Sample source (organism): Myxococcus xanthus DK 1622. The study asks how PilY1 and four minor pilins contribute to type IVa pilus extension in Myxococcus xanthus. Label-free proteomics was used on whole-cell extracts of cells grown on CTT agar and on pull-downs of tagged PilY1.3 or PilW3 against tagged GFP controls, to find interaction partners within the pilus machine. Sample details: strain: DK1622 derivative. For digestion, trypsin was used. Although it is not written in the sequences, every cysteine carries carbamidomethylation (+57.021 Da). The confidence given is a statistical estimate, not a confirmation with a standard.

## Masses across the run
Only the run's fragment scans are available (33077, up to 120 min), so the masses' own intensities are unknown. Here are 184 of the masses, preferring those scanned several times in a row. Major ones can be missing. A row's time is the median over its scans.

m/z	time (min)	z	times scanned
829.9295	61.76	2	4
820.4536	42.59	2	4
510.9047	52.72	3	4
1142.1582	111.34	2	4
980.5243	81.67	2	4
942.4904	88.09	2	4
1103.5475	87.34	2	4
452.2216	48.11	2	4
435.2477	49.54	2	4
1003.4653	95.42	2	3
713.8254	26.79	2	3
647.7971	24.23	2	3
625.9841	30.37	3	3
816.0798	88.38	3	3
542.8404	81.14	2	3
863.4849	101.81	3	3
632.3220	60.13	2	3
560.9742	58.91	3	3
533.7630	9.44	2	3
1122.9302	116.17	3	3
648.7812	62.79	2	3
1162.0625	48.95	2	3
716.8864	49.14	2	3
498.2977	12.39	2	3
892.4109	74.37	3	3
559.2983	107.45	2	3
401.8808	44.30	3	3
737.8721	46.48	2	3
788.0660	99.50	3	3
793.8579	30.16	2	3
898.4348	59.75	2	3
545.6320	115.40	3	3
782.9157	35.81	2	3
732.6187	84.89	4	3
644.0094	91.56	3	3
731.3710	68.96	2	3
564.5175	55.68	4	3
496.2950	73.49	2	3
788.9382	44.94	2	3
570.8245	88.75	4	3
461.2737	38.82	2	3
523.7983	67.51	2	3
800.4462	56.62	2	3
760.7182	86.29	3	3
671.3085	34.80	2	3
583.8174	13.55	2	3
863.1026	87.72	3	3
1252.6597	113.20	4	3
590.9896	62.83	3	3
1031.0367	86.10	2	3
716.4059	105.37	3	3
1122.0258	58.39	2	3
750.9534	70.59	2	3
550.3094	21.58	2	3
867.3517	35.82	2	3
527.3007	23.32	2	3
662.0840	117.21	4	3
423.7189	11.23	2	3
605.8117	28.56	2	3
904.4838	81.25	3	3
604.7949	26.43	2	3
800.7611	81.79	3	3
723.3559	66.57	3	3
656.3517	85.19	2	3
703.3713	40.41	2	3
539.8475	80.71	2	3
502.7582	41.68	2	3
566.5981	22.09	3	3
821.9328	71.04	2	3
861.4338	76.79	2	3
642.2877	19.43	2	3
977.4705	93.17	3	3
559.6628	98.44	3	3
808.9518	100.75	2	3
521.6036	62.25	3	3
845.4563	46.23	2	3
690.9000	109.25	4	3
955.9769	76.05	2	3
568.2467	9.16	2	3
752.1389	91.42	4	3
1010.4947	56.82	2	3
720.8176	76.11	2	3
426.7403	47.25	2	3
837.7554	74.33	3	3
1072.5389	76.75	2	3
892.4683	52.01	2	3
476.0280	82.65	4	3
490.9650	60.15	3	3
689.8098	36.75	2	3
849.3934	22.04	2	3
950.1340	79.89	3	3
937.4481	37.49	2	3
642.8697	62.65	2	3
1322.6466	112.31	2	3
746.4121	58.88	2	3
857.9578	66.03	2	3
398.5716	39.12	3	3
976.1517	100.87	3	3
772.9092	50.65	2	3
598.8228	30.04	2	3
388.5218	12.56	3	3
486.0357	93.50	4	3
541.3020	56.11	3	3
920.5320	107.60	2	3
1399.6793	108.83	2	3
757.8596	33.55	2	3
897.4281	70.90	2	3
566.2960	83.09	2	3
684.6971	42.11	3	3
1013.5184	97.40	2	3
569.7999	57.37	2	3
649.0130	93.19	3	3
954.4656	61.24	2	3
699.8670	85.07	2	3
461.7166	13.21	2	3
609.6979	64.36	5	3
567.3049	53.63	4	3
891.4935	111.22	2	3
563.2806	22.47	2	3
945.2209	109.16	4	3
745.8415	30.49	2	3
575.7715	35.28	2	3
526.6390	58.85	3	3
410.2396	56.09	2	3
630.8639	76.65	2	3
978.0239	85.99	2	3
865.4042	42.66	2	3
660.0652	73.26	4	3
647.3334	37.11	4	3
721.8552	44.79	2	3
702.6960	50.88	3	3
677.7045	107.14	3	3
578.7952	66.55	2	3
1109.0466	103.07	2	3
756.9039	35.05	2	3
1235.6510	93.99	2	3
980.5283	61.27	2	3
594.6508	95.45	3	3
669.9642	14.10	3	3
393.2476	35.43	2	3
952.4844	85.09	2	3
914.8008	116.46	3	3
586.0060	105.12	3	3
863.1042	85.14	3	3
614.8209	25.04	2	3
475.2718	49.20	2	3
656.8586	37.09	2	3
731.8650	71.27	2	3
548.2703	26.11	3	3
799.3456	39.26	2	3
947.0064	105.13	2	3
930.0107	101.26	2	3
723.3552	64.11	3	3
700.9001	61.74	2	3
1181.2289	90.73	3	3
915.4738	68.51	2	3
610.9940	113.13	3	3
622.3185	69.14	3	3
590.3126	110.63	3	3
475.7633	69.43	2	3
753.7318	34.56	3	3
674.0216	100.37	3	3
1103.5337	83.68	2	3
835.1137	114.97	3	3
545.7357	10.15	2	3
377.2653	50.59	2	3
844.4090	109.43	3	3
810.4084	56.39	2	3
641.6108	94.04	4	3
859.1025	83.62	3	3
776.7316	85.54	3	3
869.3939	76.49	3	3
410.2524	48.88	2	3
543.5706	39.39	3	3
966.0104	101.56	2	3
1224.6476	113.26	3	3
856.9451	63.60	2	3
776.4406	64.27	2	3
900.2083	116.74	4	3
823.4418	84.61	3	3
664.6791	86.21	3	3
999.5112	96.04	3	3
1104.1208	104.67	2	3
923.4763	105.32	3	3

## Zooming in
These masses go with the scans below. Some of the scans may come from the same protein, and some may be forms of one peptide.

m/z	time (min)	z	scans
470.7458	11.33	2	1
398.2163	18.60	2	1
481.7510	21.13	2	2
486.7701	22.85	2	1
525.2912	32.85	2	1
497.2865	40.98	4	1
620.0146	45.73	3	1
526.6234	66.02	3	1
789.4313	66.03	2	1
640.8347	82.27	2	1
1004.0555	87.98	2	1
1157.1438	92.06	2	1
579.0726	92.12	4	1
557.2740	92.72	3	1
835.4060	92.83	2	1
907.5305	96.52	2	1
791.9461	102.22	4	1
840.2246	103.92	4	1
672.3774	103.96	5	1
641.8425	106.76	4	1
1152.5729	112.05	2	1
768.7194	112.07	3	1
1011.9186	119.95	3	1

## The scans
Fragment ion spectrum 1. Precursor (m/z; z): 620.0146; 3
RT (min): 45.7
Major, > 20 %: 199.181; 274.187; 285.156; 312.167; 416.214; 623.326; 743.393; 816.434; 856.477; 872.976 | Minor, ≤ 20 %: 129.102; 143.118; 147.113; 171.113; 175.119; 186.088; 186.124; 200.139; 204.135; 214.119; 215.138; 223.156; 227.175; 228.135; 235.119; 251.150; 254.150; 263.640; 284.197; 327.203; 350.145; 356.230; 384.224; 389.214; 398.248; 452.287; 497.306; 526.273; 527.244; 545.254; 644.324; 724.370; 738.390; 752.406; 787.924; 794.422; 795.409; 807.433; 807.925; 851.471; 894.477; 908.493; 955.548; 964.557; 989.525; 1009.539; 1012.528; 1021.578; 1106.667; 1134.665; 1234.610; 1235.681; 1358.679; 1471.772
Explained peaks:
143.118 → internal-LG-28
171.113 → internal-LG
175.119 → y_1
199.181 → a_2
215.138 → internal-LT
227.175 → b_2
235.119 → internal-PH
263.640 → y_4(2+)
274.187 → y_2
284.197 → b_3
312.167 → y_5(2+)
350.145 → internal-PHD
389.214 → y_3
398.248 → internal-GALR
526.273 → y_4
623.326 → y_5
724.370 → y_6
743.393 → y_14-18(2+)
752.406 → y_14(2+)
787.924 → y_15(2+)
807.433 → y_16-18(2+)
807.925 → y_16-17(2+)
816.434 → y_16(2+)
872.976 → y_17(2+)
894.477 → y_8
964.557 → b_10
1021.578 → b_11
1106.667 → a_12
1134.665 → b_12
1234.610 → y_12
ID: ILGALRPAGDGLTPHDVR
Assignment confidence: very strong

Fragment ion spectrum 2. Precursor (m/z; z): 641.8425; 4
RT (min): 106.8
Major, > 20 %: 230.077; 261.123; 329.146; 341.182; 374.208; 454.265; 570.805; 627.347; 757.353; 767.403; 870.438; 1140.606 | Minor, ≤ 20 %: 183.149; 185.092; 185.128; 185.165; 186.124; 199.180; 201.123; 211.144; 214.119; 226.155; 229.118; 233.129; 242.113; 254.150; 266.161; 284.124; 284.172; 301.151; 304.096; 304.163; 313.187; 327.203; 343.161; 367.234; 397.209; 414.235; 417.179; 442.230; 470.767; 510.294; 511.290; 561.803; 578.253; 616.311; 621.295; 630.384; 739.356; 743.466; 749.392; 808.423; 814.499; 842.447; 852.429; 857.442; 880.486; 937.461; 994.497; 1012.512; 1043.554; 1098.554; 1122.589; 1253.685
Explained peaks:
183.149 → internal-IP-28
185.092 → b_2
201.123 → internal-DI-28
211.144 → internal-IP
214.119 → a_3
226.155 → internal-PK
229.118 → internal-DI
230.077 → internal-DN
233.129 → internal-PY-28
242.113 → b_3
254.150 → internal-PGV
261.123 → internal-PY
266.161 → y_2-18
284.172 → y_2
304.096 → internal-GMD
313.187 → a_4
327.203 → internal-NVI
329.146 → internal-DNV
341.182 → b_4
343.161 → internal-LDN
367.234 → internal-PGVI
374.208 → internal-IPY
417.179 → internal-IGMD
442.230 → internal-LDNV
454.265 → b_5
511.290 → b_6
561.803 → y_9-18(2+)
570.805 → y_9(2+)
621.295 → internal-PKEEH
627.347 → y_10(2+)
749.392 → y_6-18
757.353 → b_8
767.403 → y_6
842.447 → a_9
852.429 → b_9-18
870.438 → b_9
880.486 → y_7
1043.554 → y_8
1098.554 → b_11
1122.589 → y_9-18
1140.606 → y_9
1253.685 → y_10
ID: SPGVIGMDILDNVIPYIPKEEHK
Assignment confidence: very strong

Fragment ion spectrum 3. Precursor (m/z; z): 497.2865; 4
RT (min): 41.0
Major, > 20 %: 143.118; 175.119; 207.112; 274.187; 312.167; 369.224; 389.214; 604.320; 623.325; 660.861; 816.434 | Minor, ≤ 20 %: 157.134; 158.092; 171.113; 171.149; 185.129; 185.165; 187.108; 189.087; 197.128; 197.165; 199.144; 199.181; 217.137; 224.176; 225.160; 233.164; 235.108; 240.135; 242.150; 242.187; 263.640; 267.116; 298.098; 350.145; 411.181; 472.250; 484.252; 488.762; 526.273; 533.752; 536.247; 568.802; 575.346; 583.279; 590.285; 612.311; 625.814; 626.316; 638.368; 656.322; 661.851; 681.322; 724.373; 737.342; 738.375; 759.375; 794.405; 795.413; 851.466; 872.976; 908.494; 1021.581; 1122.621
Relative to scan 1, this peptide measures about 128.09 Da heavier. Recurring here: scan 1's y_3, y_4, y_4(2+), y_5, y_5(2+), y_6, y_16(2+) and y_17(2+).
Explained peaks:
158.092 → y_1-17
175.119 → y_1
224.176 → b_2-18
225.160 → b_2-17
233.164 → b_5-18(2+)
242.150 → internal-LGA
242.187 → b_2
263.640 → y_4(2+)
274.187 → y_2
312.167 → y_5(2+)
350.145 → internal-PHD
389.214 → y_3
526.273 → y_4
575.346 → b_12(2+)
623.325 → y_5
724.373 → y_6
816.434 → y_16(2+)
872.976 → y_17(2+)
ID: KILGALRPAGDGLTPHDVR
Assignment confidence: very strong

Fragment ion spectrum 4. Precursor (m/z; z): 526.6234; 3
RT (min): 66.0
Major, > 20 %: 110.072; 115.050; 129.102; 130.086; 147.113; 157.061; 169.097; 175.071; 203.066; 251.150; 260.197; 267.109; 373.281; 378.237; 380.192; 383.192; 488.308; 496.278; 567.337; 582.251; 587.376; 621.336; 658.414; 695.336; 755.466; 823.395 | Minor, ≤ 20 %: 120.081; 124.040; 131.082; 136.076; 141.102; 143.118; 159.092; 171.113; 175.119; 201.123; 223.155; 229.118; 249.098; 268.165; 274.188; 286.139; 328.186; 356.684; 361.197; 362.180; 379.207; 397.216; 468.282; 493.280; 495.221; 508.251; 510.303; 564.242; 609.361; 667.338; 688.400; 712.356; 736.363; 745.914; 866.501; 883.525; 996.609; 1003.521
Explained peaks:
110.072 → immonium H
129.102 → y_1-18
130.086 → y_1-17
141.102 → internal-PA-28
143.118 → internal-AV-28
147.113 → y_1
169.097 → internal-PA
171.113 → internal-AV
175.071 → a_2
201.123 → internal-DL-28
203.066 → b_2
223.155 → internal-HL-28
229.118 → internal-DL
249.098 → internal-EH-18
251.150 → internal-HL
260.197 → y_2
267.109 → internal-EH
268.165 → internal-PAV
286.139 → internal-AVD
328.186 → internal-VDI
362.180 → internal-LEH-18
373.281 → y_3
378.237 → y_7(2+)
379.207 → internal-HLQ
380.192 → internal-LEH
383.192 → internal-PAVD
488.308 → y_4
493.280 → internal-LEHL
495.221 → internal-DLEH
496.278 → internal-PAVDI
508.251 → internal-EHLQ
564.242 → b_5-18
567.337 → y_10(2+)
582.251 → b_5
587.376 → y_5
609.361 → internal-PAVDIL
658.414 → y_6
667.338 → a_6
688.400 → y_12(2+)
695.336 → b_6
745.914 → y_13(2+)
755.466 → y_7
823.395 → b_7
866.501 → y_8-17
883.525 → y_8
996.609 → y_9
ID: SDLEHLQPAVDILK
Assignment confidence: very strong

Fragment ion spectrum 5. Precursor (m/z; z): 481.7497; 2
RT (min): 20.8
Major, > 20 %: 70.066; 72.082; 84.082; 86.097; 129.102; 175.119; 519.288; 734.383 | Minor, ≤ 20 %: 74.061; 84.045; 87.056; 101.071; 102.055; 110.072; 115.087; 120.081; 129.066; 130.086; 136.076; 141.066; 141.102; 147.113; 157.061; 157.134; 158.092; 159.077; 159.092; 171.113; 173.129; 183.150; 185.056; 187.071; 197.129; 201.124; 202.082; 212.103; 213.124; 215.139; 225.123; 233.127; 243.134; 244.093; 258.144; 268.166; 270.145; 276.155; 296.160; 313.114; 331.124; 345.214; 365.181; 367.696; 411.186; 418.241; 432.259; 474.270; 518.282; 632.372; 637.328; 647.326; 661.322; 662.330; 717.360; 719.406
Explained peaks:
86.097 → immonium L/I
101.071 → a_2
129.066 → b_2
158.092 → y_1-17
175.119 → y_1
244.093 → b_3
258.144 → internal-ISG
313.114 → b_4-18
331.124 → b_4
432.259 → y_4
519.288 → y_5
632.372 → y_6
719.406 → y_7
ID: AGDSISGISR
Assignment confidence: very strong

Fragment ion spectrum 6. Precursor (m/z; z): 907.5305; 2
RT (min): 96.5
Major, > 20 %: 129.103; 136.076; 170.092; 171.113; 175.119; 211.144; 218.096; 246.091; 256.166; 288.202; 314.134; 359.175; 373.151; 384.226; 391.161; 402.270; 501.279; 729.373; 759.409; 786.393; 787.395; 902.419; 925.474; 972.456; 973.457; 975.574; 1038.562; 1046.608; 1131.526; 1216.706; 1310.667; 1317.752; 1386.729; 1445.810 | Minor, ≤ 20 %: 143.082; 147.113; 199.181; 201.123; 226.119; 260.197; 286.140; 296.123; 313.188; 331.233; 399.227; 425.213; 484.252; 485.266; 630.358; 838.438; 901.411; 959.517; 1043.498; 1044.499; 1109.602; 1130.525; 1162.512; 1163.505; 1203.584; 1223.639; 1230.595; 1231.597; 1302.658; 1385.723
Explained peaks:
129.103 → y_1-18
143.082 → b_2
147.113 → y_1
256.166 → b_3
260.197 → y_2
331.233 → y_3
402.270 → y_4
1046.608 → y_10
1216.706 → y_12
1317.752 → y_13
1445.810 → y_15
ID: AALIGATGLAGQQFIAALK
Assignment confidence: very strong

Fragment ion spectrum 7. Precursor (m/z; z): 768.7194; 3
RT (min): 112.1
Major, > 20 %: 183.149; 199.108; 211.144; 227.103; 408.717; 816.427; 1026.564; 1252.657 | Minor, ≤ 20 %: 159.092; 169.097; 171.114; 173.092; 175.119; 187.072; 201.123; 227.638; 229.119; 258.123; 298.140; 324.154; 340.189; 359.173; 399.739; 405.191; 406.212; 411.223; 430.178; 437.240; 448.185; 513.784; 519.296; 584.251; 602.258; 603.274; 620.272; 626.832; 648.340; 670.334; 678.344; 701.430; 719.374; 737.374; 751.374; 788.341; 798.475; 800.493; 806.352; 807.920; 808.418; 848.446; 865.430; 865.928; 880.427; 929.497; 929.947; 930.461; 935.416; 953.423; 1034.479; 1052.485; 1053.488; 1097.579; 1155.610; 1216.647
Explained peaks:
159.092 → immonium W
169.097 → internal-PA
173.092 → b_2
183.149 → internal-PL-28
199.108 → internal-PE-28
211.144 → internal-PL
227.103 → internal-PE
258.123 → internal-AW
298.140 → internal-PAE
324.154 → internal-PEP
340.189 → internal-EPL
359.173 → internal-TAW
405.191 → internal-AWF
406.212 → y_4
408.717 → y_8(2+)
411.223 → internal-LPAE
430.178 → b_5-18
437.240 → internal-PEPL
448.185 → b_5
513.784 → y_10(2+)
519.296 → y_5
602.258 → b_7-18
620.272 → b_7
626.832 → y_12(2+)
648.340 → y_6
719.374 → y_7
788.341 → b_8-18
806.352 → b_8
816.427 → y_8
935.416 → b_9-18
953.423 → b_9
1026.564 → y_10
1034.479 → b_10-18
1052.485 → b_10
1155.610 → y_11
1252.657 → y_12
ID: TASGMTAWFVPEPLPAELAGMK
Assignment confidence: very strong

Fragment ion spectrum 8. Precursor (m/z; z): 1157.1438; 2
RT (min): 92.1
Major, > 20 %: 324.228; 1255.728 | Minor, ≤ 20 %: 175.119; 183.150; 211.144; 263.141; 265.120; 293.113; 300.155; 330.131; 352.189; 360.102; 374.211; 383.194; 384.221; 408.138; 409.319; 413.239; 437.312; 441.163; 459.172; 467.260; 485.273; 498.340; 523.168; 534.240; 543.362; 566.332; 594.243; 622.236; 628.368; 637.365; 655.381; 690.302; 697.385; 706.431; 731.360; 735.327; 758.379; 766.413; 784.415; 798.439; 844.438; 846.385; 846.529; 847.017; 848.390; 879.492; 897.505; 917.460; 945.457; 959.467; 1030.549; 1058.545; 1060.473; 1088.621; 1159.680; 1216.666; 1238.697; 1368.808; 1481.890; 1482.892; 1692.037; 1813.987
Explained peaks:
175.119 → y_1
183.150 → internal-PL-28
211.144 → internal-PL
265.120 → a_2
293.113 → b_2
324.228 → internal-PLL
330.131 → internal-DDV
360.102 → internal-EDD
408.138 → b_3
437.312 → internal-PLLI
459.172 → internal-EDDV
498.340 → y_4
523.168 → b_4
594.243 → a_5
622.236 → b_5
628.368 → y_12(2+)
706.431 → y_6
846.529 → y_16(2+)
917.460 → a_8
945.457 → b_8
1030.549 → a_9
1058.545 → b_9
1238.697 → y_12-17
1255.728 → y_12
1368.808 → y_13
1481.890 → y_14
1482.892 → y_14 iso1
1692.037 → y_16
ID: YEDDVPLLIPPVNAAHAPLIR
Assignment confidence: strong

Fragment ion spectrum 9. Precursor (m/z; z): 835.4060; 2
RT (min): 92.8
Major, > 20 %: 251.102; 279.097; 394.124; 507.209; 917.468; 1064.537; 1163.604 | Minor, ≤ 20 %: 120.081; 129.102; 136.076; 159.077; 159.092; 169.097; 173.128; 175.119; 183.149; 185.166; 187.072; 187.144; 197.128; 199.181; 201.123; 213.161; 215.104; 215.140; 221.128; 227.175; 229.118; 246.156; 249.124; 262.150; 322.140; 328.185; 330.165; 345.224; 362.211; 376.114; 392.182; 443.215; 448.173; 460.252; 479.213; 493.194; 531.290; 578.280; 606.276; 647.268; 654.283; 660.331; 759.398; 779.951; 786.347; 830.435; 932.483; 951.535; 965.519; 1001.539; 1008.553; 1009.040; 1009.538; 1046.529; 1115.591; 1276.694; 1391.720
Explained peaks:
120.081 → immonium F
136.076 → immonium Y
159.077 → internal-SA
175.119 → y_1
185.166 → internal-LV-28
187.072 → internal-AD
201.123 → internal-DL-28
213.161 → internal-LV
215.104 → internal-DV
229.118 → internal-DL
246.156 → y_2
251.102 → a_2
279.097 → b_2
328.185 → internal-DLV
345.224 → y_3
376.114 → b_3-18
392.182 → internal-YDL
394.124 → b_3
460.252 → y_4
479.213 → a_4
507.209 → b_4
531.290 → y_5
578.280 → a_5
606.276 → b_5
660.331 → y_6
759.398 → y_7
830.435 → y_8
917.468 → y_9
1046.529 → y_10-18
1064.537 → y_10
1163.604 → y_11
1276.694 → y_12
1391.720 → y_13
ID: DYDLVFSAVEADVAR
Assignment confidence: very strong

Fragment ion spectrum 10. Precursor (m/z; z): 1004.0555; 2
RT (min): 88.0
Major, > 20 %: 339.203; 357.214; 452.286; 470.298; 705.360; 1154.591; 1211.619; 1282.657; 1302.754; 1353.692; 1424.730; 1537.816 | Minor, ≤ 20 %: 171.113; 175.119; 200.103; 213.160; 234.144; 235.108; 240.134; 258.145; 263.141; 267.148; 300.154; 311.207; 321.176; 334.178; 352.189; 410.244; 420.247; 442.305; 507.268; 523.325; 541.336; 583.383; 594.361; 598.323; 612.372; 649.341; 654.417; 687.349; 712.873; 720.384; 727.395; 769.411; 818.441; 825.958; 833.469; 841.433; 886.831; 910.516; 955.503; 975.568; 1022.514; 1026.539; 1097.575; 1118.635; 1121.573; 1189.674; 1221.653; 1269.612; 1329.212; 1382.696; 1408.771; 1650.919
Explained peaks:
171.113 → b_2
200.103 → internal-AAG
213.160 → internal-VI
234.144 → y_2
240.134 → b_3-18
258.145 → b_3
321.176 → y_3
339.203 → b_4-18
357.214 → b_4
420.247 → y_4
442.305 → a_5
452.286 → b_5-18
470.298 → b_5
583.383 → b_6
654.417 → b_7
687.349 → y_7-18
705.360 → y_7
712.873 → y_16(2+)
769.411 → y_17(2+)
818.441 → y_8
825.958 → y_18(2+)
955.503 → y_9
1026.539 → y_10
1097.575 → y_11
1154.591 → y_12
1189.674 → b_14
1211.619 → y_13
1282.657 → y_14
1302.754 → b_15
1353.692 → y_15
1424.730 → y_16
1537.816 → y_17
ID: GLSVIIAAAGGAAHLPGMVSSK
Assignment confidence: very strong

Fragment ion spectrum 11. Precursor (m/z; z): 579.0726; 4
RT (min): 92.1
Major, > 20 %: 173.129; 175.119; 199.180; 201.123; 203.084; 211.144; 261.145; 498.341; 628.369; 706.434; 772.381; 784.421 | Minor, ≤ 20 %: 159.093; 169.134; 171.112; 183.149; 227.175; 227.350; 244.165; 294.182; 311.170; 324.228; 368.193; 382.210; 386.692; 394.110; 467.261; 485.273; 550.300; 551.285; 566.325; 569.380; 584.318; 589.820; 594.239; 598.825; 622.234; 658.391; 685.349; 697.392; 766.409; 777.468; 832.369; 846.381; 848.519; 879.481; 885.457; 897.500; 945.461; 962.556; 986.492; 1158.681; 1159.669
The same neutral mass as scan 8, at another charge and at about the same time. Shared peaks include that scan's b_5, b_8, y_1, y_4, y_6 and y_12(2+).
Explained peaks:
175.119 → y_1
294.182 → internal-PPV
311.170 → internal-PVN
324.228 → internal-PLL
382.210 → internal-PVNA
498.341 → y_4
550.300 → internal-PPVNAA
569.380 → y_5
594.239 → a_5
622.234 → b_5
628.369 → y_12(2+)
706.434 → y_6
777.468 → y_7
832.369 → b_7
848.519 → y_8
945.461 → b_8
962.556 → y_9
1158.681 → y_11
ID: YEDDVPLLIPPVNAAHAPLIR
Assignment confidence: very strong

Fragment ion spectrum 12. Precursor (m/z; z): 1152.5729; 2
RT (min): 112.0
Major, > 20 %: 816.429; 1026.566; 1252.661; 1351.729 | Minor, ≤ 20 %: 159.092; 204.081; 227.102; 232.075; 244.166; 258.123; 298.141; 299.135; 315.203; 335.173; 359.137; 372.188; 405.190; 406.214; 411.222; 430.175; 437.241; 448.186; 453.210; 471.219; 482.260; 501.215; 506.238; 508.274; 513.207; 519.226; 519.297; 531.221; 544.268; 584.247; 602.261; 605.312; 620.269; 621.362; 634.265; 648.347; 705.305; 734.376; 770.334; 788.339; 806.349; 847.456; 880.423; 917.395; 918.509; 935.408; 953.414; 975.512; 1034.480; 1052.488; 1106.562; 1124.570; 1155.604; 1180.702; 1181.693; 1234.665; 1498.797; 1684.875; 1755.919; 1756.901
Same neutral mass as scan 7, in a different charge state and at about the same time. Recurring here: scan 7's b_9, b_10, y_4, y_5, y_8, y_10, y_11 and y_12.
Explained peaks:
159.092 → immonium W
227.102 → internal-PE
258.123 → internal-AW
298.141 → internal-PAE
299.135 → b_4-18
335.173 → y_3
405.190 → internal-AWF
406.214 → y_4
411.222 → internal-LPAE
430.175 → b_5-18
437.241 → internal-PEPL
448.186 → b_5
482.260 → internal-PAELA
506.238 → internal-TAWF
508.274 → internal-PLPAE
519.297 → y_5
531.221 → b_6-18
602.261 → b_7-18
620.269 → b_7
621.362 → internal-PLPAEL
788.339 → b_8-18
806.349 → b_8
816.429 → y_8
935.408 → b_9-18
953.414 → b_9
1026.566 → y_10
1034.480 → b_10-18
1052.488 → b_10
1155.604 → y_11
1252.661 → y_12
1351.729 → y_13
1498.797 → y_14
1684.875 → y_15
1755.919 → y_16
ID: TASGMTAWFVPEPLPAELAGMK
Assignment confidence: very strong

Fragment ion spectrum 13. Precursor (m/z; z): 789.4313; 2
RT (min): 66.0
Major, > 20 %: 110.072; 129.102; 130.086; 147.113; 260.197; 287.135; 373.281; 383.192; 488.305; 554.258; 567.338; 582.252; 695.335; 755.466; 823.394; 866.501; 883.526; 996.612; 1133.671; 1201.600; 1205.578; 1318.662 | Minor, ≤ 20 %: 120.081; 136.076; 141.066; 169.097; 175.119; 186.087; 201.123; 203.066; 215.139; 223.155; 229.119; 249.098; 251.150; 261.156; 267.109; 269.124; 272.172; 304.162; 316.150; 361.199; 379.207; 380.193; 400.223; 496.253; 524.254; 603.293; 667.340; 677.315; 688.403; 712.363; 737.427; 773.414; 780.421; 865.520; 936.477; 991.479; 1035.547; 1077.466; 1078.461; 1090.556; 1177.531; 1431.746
The same neutral mass as scan 4, in a different charge state and at about the same time. Shared peaks include scan 4's y_2, y_3, y_4, y_7, y_8, y_9, y_10(2+) and y_12(2+).
Explained peaks:
110.072 → immonium H
129.102 → y_1-18
130.086 → y_1-17
147.113 → y_1
169.097 → internal-PA
201.123 → internal-DL-28
203.066 → b_2
223.155 → internal-HL-28
229.119 → internal-DL
249.098 → internal-EH-18
251.150 → internal-HL
260.197 → y_2
267.109 → internal-EH
316.150 → b_3
373.281 → y_3
379.207 → internal-HLQ
380.193 → internal-LEH
383.192 → internal-PAVD
488.305 → y_4
554.258 → a_5
567.338 → y_10(2+)
582.252 → b_5
603.293 → b_11(2+)
667.340 → a_6
688.403 → y_12(2+)
695.335 → b_6
755.466 → y_7
780.421 → precursor-18(2+)
823.394 → b_7
865.520 → y_8-18
866.501 → y_8-17
883.526 → y_8
991.479 → b_9
996.612 → y_9
1090.556 → b_10
1133.671 → y_10
1205.578 → b_11
1318.662 → b_12
1431.746 → b_13
ID: SDLEHLQPAVDILK
Assignment confidence: very strong

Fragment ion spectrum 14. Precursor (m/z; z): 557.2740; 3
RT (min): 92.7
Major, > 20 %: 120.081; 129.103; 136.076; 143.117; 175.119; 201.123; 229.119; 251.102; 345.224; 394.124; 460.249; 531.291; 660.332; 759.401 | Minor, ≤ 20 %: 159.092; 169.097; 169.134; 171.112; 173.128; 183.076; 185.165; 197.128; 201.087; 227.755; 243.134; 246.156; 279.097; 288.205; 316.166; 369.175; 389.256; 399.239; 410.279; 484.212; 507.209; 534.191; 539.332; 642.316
The same neutral mass as scan 9, at another charge and at about the same time. The peaks in common include that scan's b_4, y_1, y_2, y_3, y_4, y_5, y_6 and y_7.
Explained peaks:
120.081 → immonium F
136.076 → immonium Y
143.117 → internal-AV-28
171.112 → internal-AV
175.119 → y_1
183.076 → internal-EA-18
201.087 → internal-EA
201.123 → internal-DL-28
229.119 → internal-DL
246.156 → y_2
251.102 → a_2
279.097 → b_2
345.224 → y_3
394.124 → b_3
460.249 → y_4
507.209 → b_4
531.291 → y_5
642.316 → y_6-18
660.332 → y_6
759.401 → y_7
ID: DYDLVFSAVEADVAR
Assignment confidence: very strong

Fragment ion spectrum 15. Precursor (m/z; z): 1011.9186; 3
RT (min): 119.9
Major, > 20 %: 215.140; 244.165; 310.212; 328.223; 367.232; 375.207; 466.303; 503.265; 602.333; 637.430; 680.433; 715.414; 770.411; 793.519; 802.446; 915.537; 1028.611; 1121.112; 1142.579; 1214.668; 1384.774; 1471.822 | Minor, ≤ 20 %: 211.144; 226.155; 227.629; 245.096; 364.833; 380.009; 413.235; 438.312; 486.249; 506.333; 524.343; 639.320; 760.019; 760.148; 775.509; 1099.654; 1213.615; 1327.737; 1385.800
Explained peaks:
211.144 → internal-LP
215.140 → b_2
226.155 → y_2-18
244.165 → y_2
245.096 → internal-PM(+15.99)
310.212 → b_3-18
328.223 → b_3
367.232 → internal-PVIG
375.207 → y_3
466.303 → internal-PVIGV
503.265 → y_4
506.333 → b_5-18
524.343 → b_5
602.333 → y_5
637.430 → b_6
715.414 → y_6
775.509 → b_8-18
793.519 → b_8
802.446 → y_7
915.537 → y_8
1028.611 → y_9
1099.654 → y_10
1121.112 → y_21(2+)
1214.668 → y_11
1384.774 → y_13
1471.822 → y_14
ID: TLLPVIGVPM(+15.99)PTTLLSGLDALLSIVQMPK
Assignment confidence: very strong

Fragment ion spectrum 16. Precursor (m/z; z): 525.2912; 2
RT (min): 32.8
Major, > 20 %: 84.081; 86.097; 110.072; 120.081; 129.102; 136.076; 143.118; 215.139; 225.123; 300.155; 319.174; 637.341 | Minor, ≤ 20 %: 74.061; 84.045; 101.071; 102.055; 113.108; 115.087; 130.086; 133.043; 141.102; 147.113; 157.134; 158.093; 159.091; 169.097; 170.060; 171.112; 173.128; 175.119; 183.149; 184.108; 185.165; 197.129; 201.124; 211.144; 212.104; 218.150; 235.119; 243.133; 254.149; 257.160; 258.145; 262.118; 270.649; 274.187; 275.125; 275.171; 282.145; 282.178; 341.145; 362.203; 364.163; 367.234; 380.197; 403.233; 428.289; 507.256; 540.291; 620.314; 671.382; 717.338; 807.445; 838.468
Explained peaks:
84.045 → immonium E-18
86.097 → immonium L/I
102.055 → a_1
110.072 → immonium H
143.118 → internal-LG-28
158.093 → y_1-17
171.112 → internal-LG
175.119 → y_1
183.149 → internal-IP-28
211.144 → internal-IP
215.139 → a_2
225.123 → b_2-18
235.119 → internal-PH
243.133 → b_2
257.160 → y_2-17
270.649 → y_4(2+)
274.187 → y_2
282.145 → b_3-18
300.155 → b_3
319.174 → y_5(2+)
364.163 → internal-PHE
403.233 → y_3
540.291 → y_4
620.314 → y_5-17
637.341 → y_5
807.445 → y_7
ID: ELGIPHEVR
Assignment confidence: very strong

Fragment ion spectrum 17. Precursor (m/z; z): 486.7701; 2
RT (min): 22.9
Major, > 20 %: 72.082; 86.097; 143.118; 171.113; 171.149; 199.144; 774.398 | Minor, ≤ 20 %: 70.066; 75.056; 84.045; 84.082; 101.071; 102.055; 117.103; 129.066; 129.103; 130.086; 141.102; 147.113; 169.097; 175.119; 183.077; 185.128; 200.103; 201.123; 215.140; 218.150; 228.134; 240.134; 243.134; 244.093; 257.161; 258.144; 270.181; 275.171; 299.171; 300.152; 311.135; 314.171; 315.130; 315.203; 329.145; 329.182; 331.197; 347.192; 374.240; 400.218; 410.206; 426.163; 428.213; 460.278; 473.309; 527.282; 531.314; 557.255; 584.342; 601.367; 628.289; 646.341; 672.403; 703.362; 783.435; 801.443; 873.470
Explained peaks:
72.082 → immonium V
84.045 → immonium E-18
84.082 → immonium K-17
86.097 → immonium L/I
101.071 → internal-AG-28
102.055 → immonium E
129.066 → internal-AG
129.103 → y_1-18
130.086 → y_1-17
147.113 → y_1
171.149 → a_2
185.128 → internal-AL
199.144 → b_2
201.123 → y_2-17
215.140 → internal-LE-28
218.150 → y_2
228.134 → internal-VAG
243.134 → internal-LE
244.093 → internal-AGD
270.181 → b_3
314.171 → internal-ALE
315.130 → internal-AGDA
329.182 → y_3-18
347.192 → y_3
460.278 → y_4
531.314 → y_5
646.341 → y_6
703.362 → y_7
774.398 → y_8
873.470 → y_9
ID: VVAGDALEAK
Assignment confidence: very strong
Apparently also in the isolation window: GIEAQVVQK (2+), giving b_2 171.113, y_2 275.171, y_3 374.240, y_4 473.309, y_5 601.367, y_6 672.403, y_7 801.443

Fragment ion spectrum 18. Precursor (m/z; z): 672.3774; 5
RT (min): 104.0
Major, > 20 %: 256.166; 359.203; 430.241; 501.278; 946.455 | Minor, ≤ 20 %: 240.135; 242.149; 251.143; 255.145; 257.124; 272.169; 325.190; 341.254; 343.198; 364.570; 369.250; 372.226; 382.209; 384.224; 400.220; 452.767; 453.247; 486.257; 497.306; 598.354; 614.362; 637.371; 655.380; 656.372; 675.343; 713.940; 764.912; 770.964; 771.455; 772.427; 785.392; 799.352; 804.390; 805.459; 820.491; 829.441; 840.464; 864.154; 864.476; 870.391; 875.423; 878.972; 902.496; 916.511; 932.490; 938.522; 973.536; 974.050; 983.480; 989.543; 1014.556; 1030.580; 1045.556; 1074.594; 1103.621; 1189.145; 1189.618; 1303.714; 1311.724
Explained peaks:
242.149 → internal-IGA
251.143 → y_5(2+)
255.145 → y_2-17
256.166 → b_3
257.124 → internal-QQ
272.169 → y_2
341.254 → a_4
343.198 → internal-IGAT
359.203 → y_3
369.250 → b_4
430.241 → y_4
497.306 → b_6
501.278 → y_5
598.354 → b_7
614.362 → y_6
637.371 → b_8-18
655.380 → b_8
656.372 → y_13(2+)
772.427 → y_8
840.464 → y_24(3+)
864.154 → y_25(3+)
902.496 → y_17(2+)
973.536 → y_19(2+)
1014.556 → y_10
1103.621 → y_21(2+)
1311.724 → y_13
ID: AALIGATGLAGQQFIAALKNHPSIELTGLAASPR
Assignment confidence: very strong

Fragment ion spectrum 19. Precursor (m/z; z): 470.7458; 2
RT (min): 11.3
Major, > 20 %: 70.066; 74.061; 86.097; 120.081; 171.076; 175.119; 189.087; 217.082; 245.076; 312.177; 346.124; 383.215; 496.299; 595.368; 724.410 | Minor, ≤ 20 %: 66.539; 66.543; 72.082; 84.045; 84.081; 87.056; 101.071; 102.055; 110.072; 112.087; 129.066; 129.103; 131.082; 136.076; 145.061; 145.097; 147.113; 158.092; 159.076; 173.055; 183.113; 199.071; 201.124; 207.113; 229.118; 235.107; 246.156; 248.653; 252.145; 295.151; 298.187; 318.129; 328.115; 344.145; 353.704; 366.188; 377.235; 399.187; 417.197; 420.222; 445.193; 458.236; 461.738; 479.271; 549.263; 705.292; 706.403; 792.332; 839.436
Explained peaks:
72.082 → immonium V
74.061 → a_1
84.045 → immonium E-18
86.097 → immonium L/I
102.055 → immonium E
110.072 → immonium H
112.087 → immonium R-17
158.092 → y_1-17
175.119 → y_1
189.087 → a_2
199.071 → b_2-18
201.124 → internal-EV-28
217.082 → b_2
229.118 → internal-EV
245.076 → internal-DE
248.653 → y_4(2+)
295.151 → y_2-17
298.187 → y_5(2+)
312.177 → y_2
318.129 → a_3
328.115 → b_3-18
344.145 → internal-DEV
346.124 → b_3
353.704 → y_6-18(2+)
366.188 → y_3-17
383.215 → y_3
417.197 → a_4
420.222 → y_7(2+)
445.193 → b_4
461.738 → precursor-18(2+)
479.271 → y_4-17
496.299 → y_4
595.368 → y_5
706.403 → y_6-18
724.410 → y_6
839.436 → y_7
ID: TDEVLAHR
Assignment confidence: very strong

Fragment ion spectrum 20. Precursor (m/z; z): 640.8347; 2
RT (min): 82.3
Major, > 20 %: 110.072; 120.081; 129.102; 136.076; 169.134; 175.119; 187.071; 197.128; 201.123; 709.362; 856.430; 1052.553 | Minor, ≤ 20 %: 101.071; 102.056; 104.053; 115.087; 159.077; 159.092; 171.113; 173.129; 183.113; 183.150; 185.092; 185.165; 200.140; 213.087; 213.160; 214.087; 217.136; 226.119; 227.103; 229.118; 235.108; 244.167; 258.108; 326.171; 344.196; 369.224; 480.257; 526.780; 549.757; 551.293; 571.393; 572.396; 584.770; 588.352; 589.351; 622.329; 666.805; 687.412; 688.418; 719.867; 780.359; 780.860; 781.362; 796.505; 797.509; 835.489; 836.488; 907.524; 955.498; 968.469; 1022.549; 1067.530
Explained peaks:
120.081 → immonium F
159.077 → internal-SA
169.134 → internal-PV-28
175.119 → y_1
197.128 → internal-PV
201.123 → a_2
229.118 → b_2
235.108 → internal-FS
326.171 → b_3
344.196 → internal-PVF
480.257 → y_4
526.780 → y_10(2+)
551.293 → y_5
622.329 → y_6
709.362 → y_7
856.430 → y_8
955.498 → y_9
1052.553 → y_10
ID: DIPVFSAASAFR
Assignment confidence: very strong

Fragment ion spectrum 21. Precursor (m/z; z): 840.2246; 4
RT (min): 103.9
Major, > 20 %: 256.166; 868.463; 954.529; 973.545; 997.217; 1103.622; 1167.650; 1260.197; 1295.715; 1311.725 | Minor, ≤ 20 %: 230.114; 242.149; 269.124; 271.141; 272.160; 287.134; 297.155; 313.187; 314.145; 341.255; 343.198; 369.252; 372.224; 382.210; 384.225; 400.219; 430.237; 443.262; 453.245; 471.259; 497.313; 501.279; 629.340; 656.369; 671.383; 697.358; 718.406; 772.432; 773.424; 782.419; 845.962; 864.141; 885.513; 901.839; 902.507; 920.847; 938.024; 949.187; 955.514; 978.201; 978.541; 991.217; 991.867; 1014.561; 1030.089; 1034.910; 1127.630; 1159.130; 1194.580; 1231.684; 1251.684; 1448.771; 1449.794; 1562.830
The same neutral mass as scan 18, at another charge and at about the same time. Recurring here: that scan's y_8, y_10, y_13, y_13(2+), y_17(2+), y_19(2+), y_21(2+) and y_25(3+).
Explained peaks:
230.114 → internal-GAT
242.149 → internal-IGA
256.166 → b_3
272.160 → internal-TGL
287.134 → internal-GATG
313.187 → internal-GLAA
314.145 → internal-GQQ
341.255 → a_4
343.198 → internal-IGAT
369.252 → b_4
430.237 → y_4
443.262 → y_9(2+)
497.313 → b_6
501.279 → y_5
656.369 → y_13(2+)
671.383 → y_7
772.432 → y_8
845.962 → y_16(2+)
864.141 → y_25(3+)
885.513 → y_9
901.839 → y_26(3+)
902.507 → y_17(2+)
920.847 → y_27(3+)
938.024 → y_18(2+)
954.529 → y_28(3+)
973.545 → y_19(2+)
978.201 → y_29(3+)
978.541 → y_29(3+) iso1
997.217 → y_30(3+)
1014.561 → y_10
1030.089 → y_20(2+)
1034.910 → y_31(3+)
1103.622 → y_21(2+)
1127.630 → y_11
1159.130 → y_22-17(2+)
1167.650 → y_22(2+)
1231.684 → y_23(2+)
1251.684 → y_24-17(2+)
1260.197 → y_24(2+)
1295.715 → y_25(2+)
1311.725 → y_13
1448.771 → y_14
1562.830 → y_15
ID: AALIGATGLAGQQFIAALKNHPSIELTGLAASPR
Assignment confidence: very strong

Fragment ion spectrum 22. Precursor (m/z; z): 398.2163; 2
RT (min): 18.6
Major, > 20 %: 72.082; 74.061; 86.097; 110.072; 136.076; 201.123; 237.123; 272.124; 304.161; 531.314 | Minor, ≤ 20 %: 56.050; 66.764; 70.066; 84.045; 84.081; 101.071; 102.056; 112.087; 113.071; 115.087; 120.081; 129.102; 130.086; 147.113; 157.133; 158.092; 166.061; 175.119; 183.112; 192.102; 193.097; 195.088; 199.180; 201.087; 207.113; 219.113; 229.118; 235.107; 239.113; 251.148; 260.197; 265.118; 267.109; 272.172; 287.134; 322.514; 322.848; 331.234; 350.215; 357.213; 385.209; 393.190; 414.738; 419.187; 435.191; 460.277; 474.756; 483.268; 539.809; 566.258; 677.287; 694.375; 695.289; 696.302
Explained peaks:
74.061 → a_1
84.045 → immonium E-18
84.081 → immonium K-17
86.097 → immonium L/I
102.056 → immonium E
129.102 → y_1-18
130.086 → y_1-17
136.076 → immonium Y
147.113 → y_1
237.123 → a_2
260.197 → y_2
265.118 → b_2
272.124 → internal-AEA
331.234 → y_3
385.209 → internal-AEAL
435.191 → internal-YAEA
460.277 → y_4
531.314 → y_5
694.375 → y_6
ID: TYAEALK
Assignment confidence: very strong

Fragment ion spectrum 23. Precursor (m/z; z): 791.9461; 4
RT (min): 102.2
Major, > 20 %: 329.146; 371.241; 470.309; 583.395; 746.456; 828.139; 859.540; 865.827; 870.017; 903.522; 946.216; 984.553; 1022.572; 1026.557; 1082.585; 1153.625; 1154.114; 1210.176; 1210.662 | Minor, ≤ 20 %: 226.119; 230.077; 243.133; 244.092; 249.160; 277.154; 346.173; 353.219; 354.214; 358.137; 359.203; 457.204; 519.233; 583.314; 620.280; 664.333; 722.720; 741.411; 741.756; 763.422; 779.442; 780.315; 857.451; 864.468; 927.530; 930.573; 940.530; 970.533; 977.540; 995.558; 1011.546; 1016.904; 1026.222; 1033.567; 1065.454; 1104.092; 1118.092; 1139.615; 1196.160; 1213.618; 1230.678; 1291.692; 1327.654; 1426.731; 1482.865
Explained peaks:
230.077 → internal-ND
244.092 → internal-DQ
249.160 → internal-LY-28
277.154 → internal-LY
329.146 → b_3
354.214 → y_3-17
358.137 → internal-NDQ
371.241 → y_3
457.204 → b_4
470.309 → y_4
583.395 → y_5
741.411 → y_20(3+)
746.456 → y_6
828.139 → y_22(3+)
859.540 → y_7
865.827 → y_23(3+)
870.017 → y_16(2+)
903.522 → y_24(3+)
927.530 → y_17(2+)
930.573 → y_8
946.216 → y_25(3+)
984.553 → y_26(3+)
1022.572 → y_27(3+)
1033.567 → y_19(2+)
1082.585 → b_19(2+)
1118.092 → b_20(2+)
1153.625 → b_21(2+)
1210.176 → b_22(2+)
1291.692 → b_23(2+)
1426.731 → b_12
ID: VNDQLLFLRPDDTRPVGLNAALYIVPVR
Assignment confidence: very strong

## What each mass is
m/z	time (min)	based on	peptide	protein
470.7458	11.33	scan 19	TDEVLAHR	purE
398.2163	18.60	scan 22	TYAEALK	asd
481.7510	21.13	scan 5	AGDSISGISR	Lipoprotein (Q1DAV7)
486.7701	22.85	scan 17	VVAGDALEAK	asd
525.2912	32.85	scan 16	ELGIPHEVR	purE
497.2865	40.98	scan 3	KILGALRPAGDGLTPHDVR	asd
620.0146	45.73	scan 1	ILGALRPAGDGLTPHDVR	asd
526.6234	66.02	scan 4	SDLEHLQPAVDILK	purE
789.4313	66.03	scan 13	SDLEHLQPAVDILK	purE
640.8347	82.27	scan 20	DIPVFSAASAFR	asd
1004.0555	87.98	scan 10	GLSVIIAAAGGAAHLPGMVSSK	purE
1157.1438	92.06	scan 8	YEDDVPLLIPPVNAAHAPLIR	asd
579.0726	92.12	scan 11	YEDDVPLLIPPVNAAHAPLIR	asd
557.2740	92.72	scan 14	DYDLVFSAVEADVAR	asd
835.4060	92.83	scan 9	DYDLVFSAVEADVAR	asd
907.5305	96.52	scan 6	AALIGATGLAGQQFIAALK	asd
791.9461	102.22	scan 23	VNDQLLFLRPDDTRPVGLNAALYIVPVR	Lipoprotein (Q1DAV7)
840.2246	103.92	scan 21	AALIGATGLAGQQFIAALKNHPSIELTGLAASPR	asd
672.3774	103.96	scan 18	AALIGATGLAGQQFIAALKNHPSIELTGLAASPR	asd
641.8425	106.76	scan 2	SPGVIGMDILDNVIPYIPKEEHK	asd
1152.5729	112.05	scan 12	TASGMTAWFVPEPLPAELAGMK	asd
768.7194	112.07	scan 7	TASGMTAWFVPEPLPAELAGMK	asd
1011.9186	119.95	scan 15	TLLPVIGVPM(+15.99)PTTLLSGLDALLSIVQMPK	purE

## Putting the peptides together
- Scans 1, 2, 3, 6, 7, 8, 9, 11, 12, 14, 17, 18, 20, 21 and 22: 11 peptides of aspartate-semialdehyde dehydrogenase (asd, Q1D7W5). These scans cover residues 6-39, 44-97, 106-138, 191-213 and 220-238 of its 362 residues.
- Scans 4, 10, 13, 15, 16 and 19: 5 peptides of N5-carboxyaminoimidazole ribonucleotide mutase (purE, Q1D9B9). These scans cover residues 17-39, 61-111 and 155-162 of its 165 residues.
- Scans 5 and 23: 2 peptides of Lipoprotein (MXAN_1981, Q1DAV7). These scans cover residues 246-255 and 317-344 of its 497 residues.